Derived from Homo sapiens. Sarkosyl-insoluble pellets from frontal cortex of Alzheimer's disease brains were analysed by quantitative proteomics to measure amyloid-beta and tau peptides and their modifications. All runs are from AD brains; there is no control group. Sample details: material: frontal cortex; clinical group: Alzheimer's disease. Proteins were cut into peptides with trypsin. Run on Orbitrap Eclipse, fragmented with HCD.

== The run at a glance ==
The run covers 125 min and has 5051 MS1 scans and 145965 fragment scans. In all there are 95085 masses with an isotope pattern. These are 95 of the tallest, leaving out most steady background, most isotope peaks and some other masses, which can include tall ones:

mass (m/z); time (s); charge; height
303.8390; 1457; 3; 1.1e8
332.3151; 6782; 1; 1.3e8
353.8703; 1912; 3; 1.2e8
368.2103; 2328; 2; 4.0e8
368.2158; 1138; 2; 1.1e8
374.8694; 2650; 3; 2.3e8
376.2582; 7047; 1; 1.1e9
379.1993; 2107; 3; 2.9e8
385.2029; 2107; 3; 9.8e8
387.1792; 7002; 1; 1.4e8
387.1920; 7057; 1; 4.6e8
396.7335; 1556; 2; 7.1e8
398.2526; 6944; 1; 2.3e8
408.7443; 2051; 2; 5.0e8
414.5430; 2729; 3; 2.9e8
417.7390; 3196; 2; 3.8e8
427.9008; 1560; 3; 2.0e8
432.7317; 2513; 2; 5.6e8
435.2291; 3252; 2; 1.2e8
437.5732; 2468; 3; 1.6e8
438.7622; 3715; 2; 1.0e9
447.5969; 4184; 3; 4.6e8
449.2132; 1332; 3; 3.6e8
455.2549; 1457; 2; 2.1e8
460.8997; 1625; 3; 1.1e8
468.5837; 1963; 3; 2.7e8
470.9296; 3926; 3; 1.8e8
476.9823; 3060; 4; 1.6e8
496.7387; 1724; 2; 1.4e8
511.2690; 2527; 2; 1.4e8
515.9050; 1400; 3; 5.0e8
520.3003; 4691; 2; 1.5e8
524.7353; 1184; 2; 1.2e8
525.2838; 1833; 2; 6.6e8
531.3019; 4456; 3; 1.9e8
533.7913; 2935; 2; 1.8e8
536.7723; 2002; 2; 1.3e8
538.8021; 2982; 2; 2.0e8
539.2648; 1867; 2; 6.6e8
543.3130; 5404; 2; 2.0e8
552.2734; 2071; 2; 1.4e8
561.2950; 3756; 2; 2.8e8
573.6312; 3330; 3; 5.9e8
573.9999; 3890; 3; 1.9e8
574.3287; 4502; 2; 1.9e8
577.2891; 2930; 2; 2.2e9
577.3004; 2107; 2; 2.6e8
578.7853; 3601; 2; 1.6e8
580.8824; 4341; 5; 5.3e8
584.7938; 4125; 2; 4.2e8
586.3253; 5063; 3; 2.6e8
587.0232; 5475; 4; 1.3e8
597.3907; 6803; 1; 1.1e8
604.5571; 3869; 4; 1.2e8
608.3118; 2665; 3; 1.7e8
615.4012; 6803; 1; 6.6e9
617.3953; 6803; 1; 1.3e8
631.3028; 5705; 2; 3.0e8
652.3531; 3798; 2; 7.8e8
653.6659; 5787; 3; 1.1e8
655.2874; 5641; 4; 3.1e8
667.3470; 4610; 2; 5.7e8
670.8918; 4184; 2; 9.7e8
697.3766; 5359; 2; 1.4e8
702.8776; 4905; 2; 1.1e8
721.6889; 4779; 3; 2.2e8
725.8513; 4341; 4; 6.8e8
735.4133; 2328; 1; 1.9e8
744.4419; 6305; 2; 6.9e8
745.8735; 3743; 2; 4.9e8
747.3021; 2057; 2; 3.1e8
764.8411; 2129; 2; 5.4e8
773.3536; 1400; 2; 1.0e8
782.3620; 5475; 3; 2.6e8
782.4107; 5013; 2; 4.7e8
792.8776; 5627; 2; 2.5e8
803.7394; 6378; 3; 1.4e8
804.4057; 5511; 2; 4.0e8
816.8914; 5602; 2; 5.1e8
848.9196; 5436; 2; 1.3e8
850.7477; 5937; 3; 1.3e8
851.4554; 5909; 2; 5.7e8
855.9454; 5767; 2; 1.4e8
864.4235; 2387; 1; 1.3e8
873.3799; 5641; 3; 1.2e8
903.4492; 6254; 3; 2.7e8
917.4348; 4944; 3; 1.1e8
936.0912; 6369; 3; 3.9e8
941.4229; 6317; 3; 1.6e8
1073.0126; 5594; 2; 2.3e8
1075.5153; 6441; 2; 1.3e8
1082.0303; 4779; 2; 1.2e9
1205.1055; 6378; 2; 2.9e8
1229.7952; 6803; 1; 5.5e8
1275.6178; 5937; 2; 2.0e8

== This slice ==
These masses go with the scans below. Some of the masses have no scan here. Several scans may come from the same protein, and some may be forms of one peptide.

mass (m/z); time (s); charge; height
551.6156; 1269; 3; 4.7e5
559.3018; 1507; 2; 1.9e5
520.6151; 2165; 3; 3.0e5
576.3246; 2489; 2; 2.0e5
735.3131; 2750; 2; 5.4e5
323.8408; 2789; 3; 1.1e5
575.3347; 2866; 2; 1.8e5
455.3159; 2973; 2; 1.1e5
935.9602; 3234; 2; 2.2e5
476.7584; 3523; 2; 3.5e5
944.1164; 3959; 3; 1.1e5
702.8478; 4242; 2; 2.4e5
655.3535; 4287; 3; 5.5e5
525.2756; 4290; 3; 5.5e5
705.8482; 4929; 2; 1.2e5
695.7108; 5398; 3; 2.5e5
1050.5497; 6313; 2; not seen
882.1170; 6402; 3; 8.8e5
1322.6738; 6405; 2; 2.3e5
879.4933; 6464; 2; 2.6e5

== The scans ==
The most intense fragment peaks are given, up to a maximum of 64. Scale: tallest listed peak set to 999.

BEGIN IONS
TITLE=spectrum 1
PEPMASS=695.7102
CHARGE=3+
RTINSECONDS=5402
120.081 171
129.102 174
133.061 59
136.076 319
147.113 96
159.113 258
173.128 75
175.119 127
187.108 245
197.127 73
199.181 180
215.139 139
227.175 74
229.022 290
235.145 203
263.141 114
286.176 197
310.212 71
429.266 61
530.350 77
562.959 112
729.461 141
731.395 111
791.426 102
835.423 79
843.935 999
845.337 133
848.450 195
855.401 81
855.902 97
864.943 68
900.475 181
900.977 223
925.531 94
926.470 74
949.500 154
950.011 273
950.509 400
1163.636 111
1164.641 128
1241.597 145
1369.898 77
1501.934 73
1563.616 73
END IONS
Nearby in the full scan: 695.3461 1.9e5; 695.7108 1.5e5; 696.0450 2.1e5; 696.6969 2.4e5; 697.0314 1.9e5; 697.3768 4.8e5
Proposed sequence: SVVLPELIELSRDEGSSVR
Conf.: 60%
Identified fragments:
- y1 +R, 175.119
- y15++, 843.935
- y16++ +L, 900.475
- y17++ +V, 950.011
- b2 +SV, 187.108
- b3 +V, 286.176
- y15-NH3++, 835.423
- a2, 159.113
- VLP internal, 310.212
- y16++ isotope, 900.977
- y17++ isotope, 950.509

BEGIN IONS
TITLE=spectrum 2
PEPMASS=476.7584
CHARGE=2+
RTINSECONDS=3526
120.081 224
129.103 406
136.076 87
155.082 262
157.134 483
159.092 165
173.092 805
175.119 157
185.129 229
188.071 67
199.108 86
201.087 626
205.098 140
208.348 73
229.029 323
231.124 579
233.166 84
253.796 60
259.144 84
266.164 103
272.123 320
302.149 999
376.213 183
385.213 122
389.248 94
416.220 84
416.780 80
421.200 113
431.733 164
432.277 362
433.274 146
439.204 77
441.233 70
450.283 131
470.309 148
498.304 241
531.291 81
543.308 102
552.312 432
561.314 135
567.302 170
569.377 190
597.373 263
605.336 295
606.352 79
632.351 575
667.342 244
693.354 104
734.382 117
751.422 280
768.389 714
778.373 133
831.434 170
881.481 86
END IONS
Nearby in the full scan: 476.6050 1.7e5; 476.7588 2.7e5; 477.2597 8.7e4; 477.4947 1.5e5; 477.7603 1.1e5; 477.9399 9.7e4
Proposed sequence: ALTDYITR
Conf.: 99%
Identified fragments:
- y1 +R, 175.119
- y3 +IT, 389.248
- y4 +Y, 552.312
- y5 +D, 667.342
- y6 +T, 768.389
- y7 +L, 881.481
- y7++, 441.233
- b2 +AL, 185.129
- y2-NH3, 259.144
- a2, 157.134
- imm. Y, 136.076

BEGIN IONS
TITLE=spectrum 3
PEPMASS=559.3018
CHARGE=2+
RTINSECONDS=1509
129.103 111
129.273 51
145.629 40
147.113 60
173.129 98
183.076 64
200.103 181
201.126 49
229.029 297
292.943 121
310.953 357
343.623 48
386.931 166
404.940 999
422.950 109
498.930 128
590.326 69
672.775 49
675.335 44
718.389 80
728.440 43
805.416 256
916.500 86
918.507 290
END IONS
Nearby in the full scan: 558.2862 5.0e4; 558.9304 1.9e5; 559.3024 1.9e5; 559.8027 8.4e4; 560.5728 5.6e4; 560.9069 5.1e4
Proposed sequence: AQLSQTVQSR
Conf.: 90%
Identified fragments:
- y5, 590.326
- y6 +Q, 718.389
- y7 +S, 805.416
- y8 +L, 918.507
- b2 +AQ, 200.103
- b2-NH3, 183.076

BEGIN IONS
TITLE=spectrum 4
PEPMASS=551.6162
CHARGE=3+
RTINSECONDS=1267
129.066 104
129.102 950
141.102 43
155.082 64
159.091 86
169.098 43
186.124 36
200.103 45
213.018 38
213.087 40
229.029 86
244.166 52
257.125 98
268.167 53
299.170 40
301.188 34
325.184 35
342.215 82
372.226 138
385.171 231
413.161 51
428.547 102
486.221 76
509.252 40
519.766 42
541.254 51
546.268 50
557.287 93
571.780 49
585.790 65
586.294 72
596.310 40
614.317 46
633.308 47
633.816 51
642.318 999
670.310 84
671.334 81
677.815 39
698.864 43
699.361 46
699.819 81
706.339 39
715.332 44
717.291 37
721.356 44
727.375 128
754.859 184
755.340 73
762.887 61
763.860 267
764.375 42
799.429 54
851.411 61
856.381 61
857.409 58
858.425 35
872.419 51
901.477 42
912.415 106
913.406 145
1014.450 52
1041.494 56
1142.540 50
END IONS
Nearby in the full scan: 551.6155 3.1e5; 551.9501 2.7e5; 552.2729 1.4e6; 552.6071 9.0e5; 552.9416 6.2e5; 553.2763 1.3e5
Proposed sequence: QQLQM[Oxidation]EVKMLSSSK
Conf.: 40%
Lower-ranked matches: QQLQMEVKM[Oxidation]LSSSK - 20%
The site of the modification is ambiguous.
Identified fragments for the leading candidate:
- y11++, 642.318
- y11+++, 428.547
- y12++ +L, 698.864
- y13++ +Q, 762.887
- b2 +QQ, 257.125
- y1-H2O, 129.102
- y11-H2O++, 633.308
- y11-NH3++, 633.816
- b7-NH3, 856.381
- b10-H2O++, 614.317
- a3, 342.215
- y12++ isotope, 699.361

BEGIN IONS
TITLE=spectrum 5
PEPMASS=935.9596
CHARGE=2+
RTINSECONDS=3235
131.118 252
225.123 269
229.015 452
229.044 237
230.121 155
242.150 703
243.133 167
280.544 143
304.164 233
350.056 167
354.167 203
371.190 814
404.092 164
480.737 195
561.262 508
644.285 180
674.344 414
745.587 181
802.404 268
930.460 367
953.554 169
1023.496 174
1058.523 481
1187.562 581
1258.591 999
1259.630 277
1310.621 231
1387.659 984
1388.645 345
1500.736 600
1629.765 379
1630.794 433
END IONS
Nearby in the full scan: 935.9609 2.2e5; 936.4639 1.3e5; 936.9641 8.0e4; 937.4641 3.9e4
Proposed sequence: LQELEAEQQQIQEER
Conf.: 99%
Identified fragments:
- y2 +ER, 304.164
- y4 +QE, 561.262
- y5 +I, 674.344
- y6 +Q, 802.404
- y7 +Q, 930.460
- y8 +Q, 1058.523
- y9 +E, 1187.562
- y10 +A, 1258.591
- y11 +E, 1387.659
- y12 +L, 1500.736
- y13 +E, 1629.765
- b2 +LQ, 242.150
- b3 +E, 371.190
- b2-NH3, 225.123
- b3-NH3, 354.167
- EL internal, 243.133

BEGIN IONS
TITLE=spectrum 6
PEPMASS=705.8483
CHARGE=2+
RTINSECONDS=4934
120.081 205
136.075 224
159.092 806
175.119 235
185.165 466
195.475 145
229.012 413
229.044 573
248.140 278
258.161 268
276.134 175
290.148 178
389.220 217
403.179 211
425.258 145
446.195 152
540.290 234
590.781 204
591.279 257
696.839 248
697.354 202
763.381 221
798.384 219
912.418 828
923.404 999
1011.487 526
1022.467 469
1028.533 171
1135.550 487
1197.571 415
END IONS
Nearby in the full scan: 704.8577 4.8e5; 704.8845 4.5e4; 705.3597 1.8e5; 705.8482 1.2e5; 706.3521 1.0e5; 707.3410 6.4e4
Proposed sequence: QFLVC[Carbamidomethyl]SIC[Carbamidomethyl]LDR
Conf.: 99%
Identified fragments:
- y1 +R, 175.119
- y2 +D, 290.148
- y6, 763.381
- y7 +C[Carbamidomethyl], 923.404
- y8 +V, 1022.467
- y9 +L, 1135.550
- b2 +QF, 276.134
- b3 +L, 389.220
- a2, 248.140
- p-H2O++, 696.839
- imm. F, 120.081

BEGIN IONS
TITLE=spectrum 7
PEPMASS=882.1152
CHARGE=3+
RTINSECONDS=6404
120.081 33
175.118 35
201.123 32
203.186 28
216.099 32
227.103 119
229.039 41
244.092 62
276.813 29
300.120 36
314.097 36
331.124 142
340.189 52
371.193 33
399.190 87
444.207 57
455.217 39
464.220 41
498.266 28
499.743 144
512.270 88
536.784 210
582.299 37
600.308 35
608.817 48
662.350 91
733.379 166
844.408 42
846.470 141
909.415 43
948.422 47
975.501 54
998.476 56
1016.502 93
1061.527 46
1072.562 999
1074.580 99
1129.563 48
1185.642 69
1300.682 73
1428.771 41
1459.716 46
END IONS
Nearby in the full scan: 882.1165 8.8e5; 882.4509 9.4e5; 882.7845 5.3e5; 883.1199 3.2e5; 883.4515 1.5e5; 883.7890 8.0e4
Proposed sequence: SPDVISSASTALSQDIPEIASEALSR
Conf.: 99%
Identified fragments:
- y1 +R, 175.118
- y6, 662.350
- y7 +A, 733.379
- y8 +I, 846.470
- y9 +E, 975.501
- y10 +P, 1072.562
- y10++, 536.784
- y11 +I, 1185.642
- y12 +D, 1300.682
- b3 +SPD, 300.120
- b4 +V, 399.190
- b5 +I, 512.270
- b9, 844.408
- b11 +TA, 1016.502
- b12 +L, 1129.563
- b15 +SQD, 1459.716
- b11-H2O, 998.476
- a4, 371.193
- IS internal, 201.123
- SQ internal, 216.099
- PE internal, 227.103
- QD internal, 244.092
- SQD internal, 331.124
- IPE internal, 340.189
- LSQD internal, 444.207
- DIPE internal, 455.217

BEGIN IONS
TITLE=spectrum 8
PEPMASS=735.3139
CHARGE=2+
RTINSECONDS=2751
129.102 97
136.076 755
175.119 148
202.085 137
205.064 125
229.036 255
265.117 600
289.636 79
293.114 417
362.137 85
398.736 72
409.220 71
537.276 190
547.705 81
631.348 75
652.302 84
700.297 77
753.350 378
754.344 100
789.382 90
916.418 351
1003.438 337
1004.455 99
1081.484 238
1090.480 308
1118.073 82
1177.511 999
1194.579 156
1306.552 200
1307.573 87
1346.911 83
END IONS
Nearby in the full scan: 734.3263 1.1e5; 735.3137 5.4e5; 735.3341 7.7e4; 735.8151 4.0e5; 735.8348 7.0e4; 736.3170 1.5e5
Proposed sequence: YESSSYTDQFSR
Conf.: 99%
Identified fragments:
- y1 +R, 175.119
- y3 +FS, 409.220
- y4 +Q, 537.276
- y5 +D, 652.302
- y6 +T, 753.350
- y7 +Y, 916.418
- y8 +S, 1003.438
- y9 +S, 1090.480
- y10 +S, 1177.511
- y11 +E, 1306.552
- b2 +YE, 293.114
- b3-H2O, 362.137
- a2, 265.117
- imm. Y, 136.076

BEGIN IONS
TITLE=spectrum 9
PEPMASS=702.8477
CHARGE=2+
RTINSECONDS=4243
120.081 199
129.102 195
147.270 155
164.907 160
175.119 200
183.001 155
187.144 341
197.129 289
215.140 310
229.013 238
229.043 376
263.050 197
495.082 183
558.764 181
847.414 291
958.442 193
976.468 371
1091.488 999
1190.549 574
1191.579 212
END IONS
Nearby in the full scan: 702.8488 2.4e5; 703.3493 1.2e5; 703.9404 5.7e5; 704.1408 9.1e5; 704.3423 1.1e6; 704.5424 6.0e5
Proposed sequence: LTVDEDLSDIER
Conf.: 90%
Identified fragments:
- y1 +R, 175.119
- y7, 847.414
- y8 +E, 976.468
- y9 +D, 1091.488
- y10 +V, 1190.549
- b2 +LT, 215.140
- y8-H2O, 958.442
- b2-H2O, 197.129
- a2, 187.144

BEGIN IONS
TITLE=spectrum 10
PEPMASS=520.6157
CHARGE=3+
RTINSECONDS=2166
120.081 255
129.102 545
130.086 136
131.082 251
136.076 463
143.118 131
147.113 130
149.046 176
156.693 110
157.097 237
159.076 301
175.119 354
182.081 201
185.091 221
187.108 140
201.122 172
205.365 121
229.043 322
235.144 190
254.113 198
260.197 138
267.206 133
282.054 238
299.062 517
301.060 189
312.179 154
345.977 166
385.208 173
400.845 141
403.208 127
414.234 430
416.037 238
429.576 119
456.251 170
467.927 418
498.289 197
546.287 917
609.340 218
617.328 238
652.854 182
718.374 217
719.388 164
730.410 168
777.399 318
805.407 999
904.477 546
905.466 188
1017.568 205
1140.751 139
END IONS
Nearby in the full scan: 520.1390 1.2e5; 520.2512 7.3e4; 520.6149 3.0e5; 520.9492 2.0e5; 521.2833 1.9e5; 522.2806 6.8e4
Proposed sequence: GTPSSLLVSTAPHHR
Conf.: 99%
Identified fragments:
- y1 +R, 175.119
- y2 +H, 312.179
- y4 +PH, 546.287
- y5 +A, 617.328
- y6 +T, 718.374
- y7 +S, 805.407
- y7++, 403.208
- y8 +V, 904.477
- y9 +L, 1017.568
- y11++ +SL, 609.340
- y12++ +S, 652.854
- y13+++ +P, 467.927
- b2 +GT, 159.076
- a2, 131.082
- PSSL internal, 385.208
- PSSLL internal, 498.289

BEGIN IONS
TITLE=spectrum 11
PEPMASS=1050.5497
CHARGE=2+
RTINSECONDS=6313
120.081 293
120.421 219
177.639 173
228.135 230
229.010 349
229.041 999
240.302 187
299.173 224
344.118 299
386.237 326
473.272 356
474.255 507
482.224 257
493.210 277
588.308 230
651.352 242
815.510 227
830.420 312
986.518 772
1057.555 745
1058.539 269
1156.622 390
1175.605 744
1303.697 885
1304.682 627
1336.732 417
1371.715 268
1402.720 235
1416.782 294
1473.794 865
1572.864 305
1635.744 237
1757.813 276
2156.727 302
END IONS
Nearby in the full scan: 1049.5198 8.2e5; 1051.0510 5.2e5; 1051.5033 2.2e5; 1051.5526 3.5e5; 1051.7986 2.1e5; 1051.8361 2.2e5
Proposed sequence: LAGGNDVGIFVAGVLEDSPAAK
Conf.: 99%
Identified fragments:
- y4, 386.237
- y5 +S, 473.272
- y6 +D, 588.308
- y8 +LE, 830.420
- y10 +GV, 986.518
- y11 +A, 1057.555
- y12 +V, 1156.622
- y13 +F, 1303.697
- y14 +I, 1416.782
- y15 +G, 1473.794
- y16 +V, 1572.864
- b4, 299.173
- VAG internal, 228.135
- GGND internal, 344.118
- imm. F, 120.081

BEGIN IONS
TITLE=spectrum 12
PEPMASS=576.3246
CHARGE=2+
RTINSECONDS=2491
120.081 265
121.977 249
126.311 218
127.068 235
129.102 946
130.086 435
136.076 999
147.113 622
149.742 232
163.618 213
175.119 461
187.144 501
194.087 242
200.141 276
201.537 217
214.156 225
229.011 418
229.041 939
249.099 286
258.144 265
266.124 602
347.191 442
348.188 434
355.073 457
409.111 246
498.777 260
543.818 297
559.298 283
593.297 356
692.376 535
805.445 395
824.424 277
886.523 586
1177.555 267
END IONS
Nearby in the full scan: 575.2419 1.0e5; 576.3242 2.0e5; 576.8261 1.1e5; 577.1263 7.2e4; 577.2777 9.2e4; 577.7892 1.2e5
Proposed sequence: HQLDVVIAEK
Conf.: 99%
Identified fragments:
- y1 +K, 147.113
- y3 +AE, 347.191
- y8, 886.523
- b2 +HQ, 266.124
- b5 +LDV, 593.297
- b6 +V, 692.376
- b7 +I, 805.445
- y1-H2O, 129.102
- y1-NH3, 130.086
- y2-H2O, 258.144
- b2-NH3, 249.099

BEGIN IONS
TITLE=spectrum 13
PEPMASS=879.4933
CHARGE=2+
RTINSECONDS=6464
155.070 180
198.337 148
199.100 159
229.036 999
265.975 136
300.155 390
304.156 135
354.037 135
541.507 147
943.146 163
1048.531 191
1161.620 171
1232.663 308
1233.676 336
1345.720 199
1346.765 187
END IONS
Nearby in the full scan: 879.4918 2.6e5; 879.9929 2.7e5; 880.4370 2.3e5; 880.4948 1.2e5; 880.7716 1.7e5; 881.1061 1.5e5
Proposed sequence: GELLLALQQVFLEER
Conf.: 90%
Identified fragments:
- y2 +ER, 304.156
- y8, 1048.531
- y9 +L, 1161.620
- y10 +A, 1232.663
- y11 +L, 1345.720
- b3 +GEL, 300.155
- y10 isotope, 1233.676

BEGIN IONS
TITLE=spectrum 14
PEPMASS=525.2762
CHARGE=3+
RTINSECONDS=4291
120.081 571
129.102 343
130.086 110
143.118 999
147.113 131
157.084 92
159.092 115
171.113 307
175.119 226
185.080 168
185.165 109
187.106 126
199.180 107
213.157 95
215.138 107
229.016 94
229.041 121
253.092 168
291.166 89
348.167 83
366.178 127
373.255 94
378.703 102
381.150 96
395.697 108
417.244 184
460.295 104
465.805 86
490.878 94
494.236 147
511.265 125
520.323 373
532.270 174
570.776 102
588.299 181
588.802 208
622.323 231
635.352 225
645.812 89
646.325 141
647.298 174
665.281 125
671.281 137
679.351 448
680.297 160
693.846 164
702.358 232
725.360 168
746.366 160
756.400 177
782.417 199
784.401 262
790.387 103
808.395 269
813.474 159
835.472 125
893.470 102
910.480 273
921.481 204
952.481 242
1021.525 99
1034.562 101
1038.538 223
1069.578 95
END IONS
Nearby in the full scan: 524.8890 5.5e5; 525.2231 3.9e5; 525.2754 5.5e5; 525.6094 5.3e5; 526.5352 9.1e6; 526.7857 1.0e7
Proposed sequence: AVLDHQQFDFVVR
Conf.: 99%
Identified fragments:
- y1 +R, 175.119
- y3 +VV, 373.255
- y4 +F, 520.323
- y5 +D, 635.352
- y6 +F, 782.417
- y7 +Q, 910.480
- y8 +Q, 1038.538
- y9++ +H, 588.299
- y10++ +D, 645.812
- y11++ +L, 702.358
- b2 +AV, 171.113
- y8-NH3++, 511.265
- y11-NH3++, 693.846
- b6-H2O, 646.325
- a2, 143.118
- LDH internal, 366.178
- DHQ internal, 381.150
- LDHQ internal, 494.236
- imm. F, 120.081
- y9++ isotope, 588.802

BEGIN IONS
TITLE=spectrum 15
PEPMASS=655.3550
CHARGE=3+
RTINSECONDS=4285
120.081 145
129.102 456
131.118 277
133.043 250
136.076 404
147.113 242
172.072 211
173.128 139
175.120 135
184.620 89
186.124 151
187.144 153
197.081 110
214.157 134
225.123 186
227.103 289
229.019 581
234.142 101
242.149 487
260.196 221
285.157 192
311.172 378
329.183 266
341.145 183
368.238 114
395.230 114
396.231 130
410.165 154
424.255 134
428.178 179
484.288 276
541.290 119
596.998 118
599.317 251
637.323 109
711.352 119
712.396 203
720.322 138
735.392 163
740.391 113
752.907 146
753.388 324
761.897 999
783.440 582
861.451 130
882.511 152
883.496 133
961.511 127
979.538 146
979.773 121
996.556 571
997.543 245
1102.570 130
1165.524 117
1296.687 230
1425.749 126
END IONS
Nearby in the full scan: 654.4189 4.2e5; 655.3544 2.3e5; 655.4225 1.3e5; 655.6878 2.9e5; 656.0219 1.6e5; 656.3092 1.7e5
Proposed sequence: IQSIPENSVNVAIDHLSK
Conf.: 99%
Identified fragments:
- y1 +K, 147.113
- y2 +S, 234.142
- y4 +HL, 484.288
- y5 +D, 599.317
- y6 +I, 712.396
- y7 +A, 783.440
- y8 +V, 882.511
- y9 +N, 996.556
- y12 +NSV, 1296.687
- y13 +E, 1425.749
- y14++ +P, 761.897
- b2 +IQ, 242.149
- b3 +S, 329.183
- y1-H2O, 129.102
- y9-NH3, 979.538
- y14-NH3++, 753.388
- b2-NH3, 225.123
- b3-H2O, 311.172
- b4-H2O, 424.255
- a2, 214.157
- PE internal, 227.103
- NVA internal, 285.157
- PEN internal, 341.145
- PENS internal, 428.178

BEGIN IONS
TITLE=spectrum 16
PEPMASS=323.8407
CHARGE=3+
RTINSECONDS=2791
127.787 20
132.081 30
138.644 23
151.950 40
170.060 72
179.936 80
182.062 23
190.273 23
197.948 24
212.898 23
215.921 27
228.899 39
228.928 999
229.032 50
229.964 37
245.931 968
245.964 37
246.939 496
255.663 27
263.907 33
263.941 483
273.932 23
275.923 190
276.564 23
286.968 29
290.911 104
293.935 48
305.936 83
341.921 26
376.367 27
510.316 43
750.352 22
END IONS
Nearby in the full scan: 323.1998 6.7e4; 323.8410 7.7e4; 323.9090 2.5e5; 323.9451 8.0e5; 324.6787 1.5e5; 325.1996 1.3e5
Proposed sequence: WC[Carbamidomethyl]LHVVR
Conf.: 60%
Identified fragments:
- y4, 510.316
- y4++, 255.663

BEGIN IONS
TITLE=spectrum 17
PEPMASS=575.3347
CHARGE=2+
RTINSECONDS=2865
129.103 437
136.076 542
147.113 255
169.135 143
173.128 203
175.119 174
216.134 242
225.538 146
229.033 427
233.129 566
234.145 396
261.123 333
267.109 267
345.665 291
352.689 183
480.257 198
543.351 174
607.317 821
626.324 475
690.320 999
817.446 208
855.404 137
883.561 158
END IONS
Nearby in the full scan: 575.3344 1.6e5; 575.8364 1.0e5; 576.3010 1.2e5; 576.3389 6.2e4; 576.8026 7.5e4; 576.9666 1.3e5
Proposed sequence: HEILNPLVSK
Conf.: 99%
Identified fragments:
- y1 +K, 147.113
- y2 +S, 234.145
- y5 +PLV, 543.351
- y8 +ILN, 883.561
- b2 +HE, 267.109
- b5 +ILN, 607.317
- b6++ +P, 352.689
- b7 +L, 817.446
- y1-H2O, 129.103
- y2-H2O, 216.134

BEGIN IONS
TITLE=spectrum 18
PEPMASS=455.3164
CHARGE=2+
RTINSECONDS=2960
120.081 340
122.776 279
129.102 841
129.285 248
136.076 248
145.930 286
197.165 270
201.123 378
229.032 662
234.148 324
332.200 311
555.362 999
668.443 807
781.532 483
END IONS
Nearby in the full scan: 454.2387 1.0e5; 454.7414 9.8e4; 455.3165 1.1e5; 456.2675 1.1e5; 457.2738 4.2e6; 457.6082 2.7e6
Proposed sequence: KLLPAVLR
Conf.: 90%
Identified fragments:
- y5, 555.362
- y6 +L, 668.443
- y7 +L, 781.532

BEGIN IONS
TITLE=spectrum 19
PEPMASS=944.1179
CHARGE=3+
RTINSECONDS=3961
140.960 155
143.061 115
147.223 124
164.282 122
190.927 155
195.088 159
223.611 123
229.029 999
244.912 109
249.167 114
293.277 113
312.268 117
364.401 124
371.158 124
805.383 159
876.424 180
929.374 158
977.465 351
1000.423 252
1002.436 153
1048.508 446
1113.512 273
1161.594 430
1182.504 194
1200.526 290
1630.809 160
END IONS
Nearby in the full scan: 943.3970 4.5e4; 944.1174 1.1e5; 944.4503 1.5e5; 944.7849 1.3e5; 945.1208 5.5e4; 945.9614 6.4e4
Proposed sequence: GHSTC[Carbamidomethyl]LSEGALSPDGTVLATASHDGYVK
Conf.: 90%
Identified fragments:
- y7, 805.383
- y8 +A, 876.424
- y9 +T, 977.465
- y10 +A, 1048.508
- y11 +L, 1161.594
- y16, 1630.809
- b2 +GH, 195.088
- b9, 929.374
- b10 +A, 1000.423
- b11 +L, 1113.512
- b12 +S, 1200.526
- b12-H2O, 1182.504
- PDGT internal, 371.158

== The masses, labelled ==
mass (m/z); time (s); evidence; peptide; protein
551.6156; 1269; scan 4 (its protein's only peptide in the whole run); QQLQM[Oxidation]EVKMLSSSK (only a guess); SKIL, if the peptide is right (rests on one peptide)
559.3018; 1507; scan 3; AQLSQTVQSR; PPP4R4
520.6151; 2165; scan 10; GTPSSLLVSTAPHHR; SBF1
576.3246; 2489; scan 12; HQLDVVIAEK; AKAP9
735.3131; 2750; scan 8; YESSSYTDQFSR; TJP1
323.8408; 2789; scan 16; WC[Carbamidomethyl]LHVVR (uncertain); SBF1, if the peptide is right
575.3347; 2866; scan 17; HEILNPLVSK; PPP4R4
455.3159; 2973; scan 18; KLLPAVLR; SBF1
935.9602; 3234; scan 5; LQELEAEQQQIQEER; AKAP9
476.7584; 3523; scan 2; ALTDYITR; AKAP9
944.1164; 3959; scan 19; GHSTC[Carbamidomethyl]LSEGALSPDGTVLATASHDGYVK; EDC4
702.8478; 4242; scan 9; LTVDEDLSDIER; PPP4R4
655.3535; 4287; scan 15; IQSIPENSVNVAIDHLSK; AKAP9
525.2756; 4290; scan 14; AVLDHQQFDFVVR; SBF1
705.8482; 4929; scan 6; QFLVC[Carbamidomethyl]SIC[Carbamidomethyl]LDR; TRIM3
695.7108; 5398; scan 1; SVVLPELIELSRDEGSSVR (uncertain); PPP4R4, if the peptide is right
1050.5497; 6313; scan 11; LAGGNDVGIFVAGVLEDSPAAK; TJP1
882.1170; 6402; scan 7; SPDVISSASTALSQDIPEIASEALSR; EDC4
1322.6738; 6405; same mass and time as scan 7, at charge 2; SPDVISSASTALSQDIPEIASEALSR; EDC4
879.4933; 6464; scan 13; GELLLALQQVFLEER; AKAP9

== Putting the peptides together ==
- Scans 2, 5, 12, 13 and 15: 5 peptides of A-kinase anchor protein 9 (AKAP9, Q99996). These scans cover residues 1959-1973, 2386-2395, 2443-2460, 3024-3038 and 3875-3882 of its 3907 residues.
- Scans 3, 9 and 17: 3 peptides of Serine/threonine-protein phosphatase 4 regulatory subunit 4 (PPP4R4, Q6NUP7). These scans cover residues 47-58 and 171-190 of its 873 residues. Scan 1 may belong here too.
- Scans 7 and 19: 2 peptides of Enhancer of mRNA-decapping protein 4 (EDC4, Q6P2E9). These scans cover residues 295-322 and 729-754 of its 1401 residues.
- Scans 8 and 11: 2 peptides of Tight junction protein 1 (TJP1, Q07157). These scans cover residues 437-458 and 1061-1072 of its 1748 residues.
- Scans 10, 14 and 18: 3 peptides of Myotubularin-related protein 5 (SBF1, O95248). These scans cover residues 584-591, 615-627 and 1693-1707 of its 1868 residues. Scan 16 may belong here too.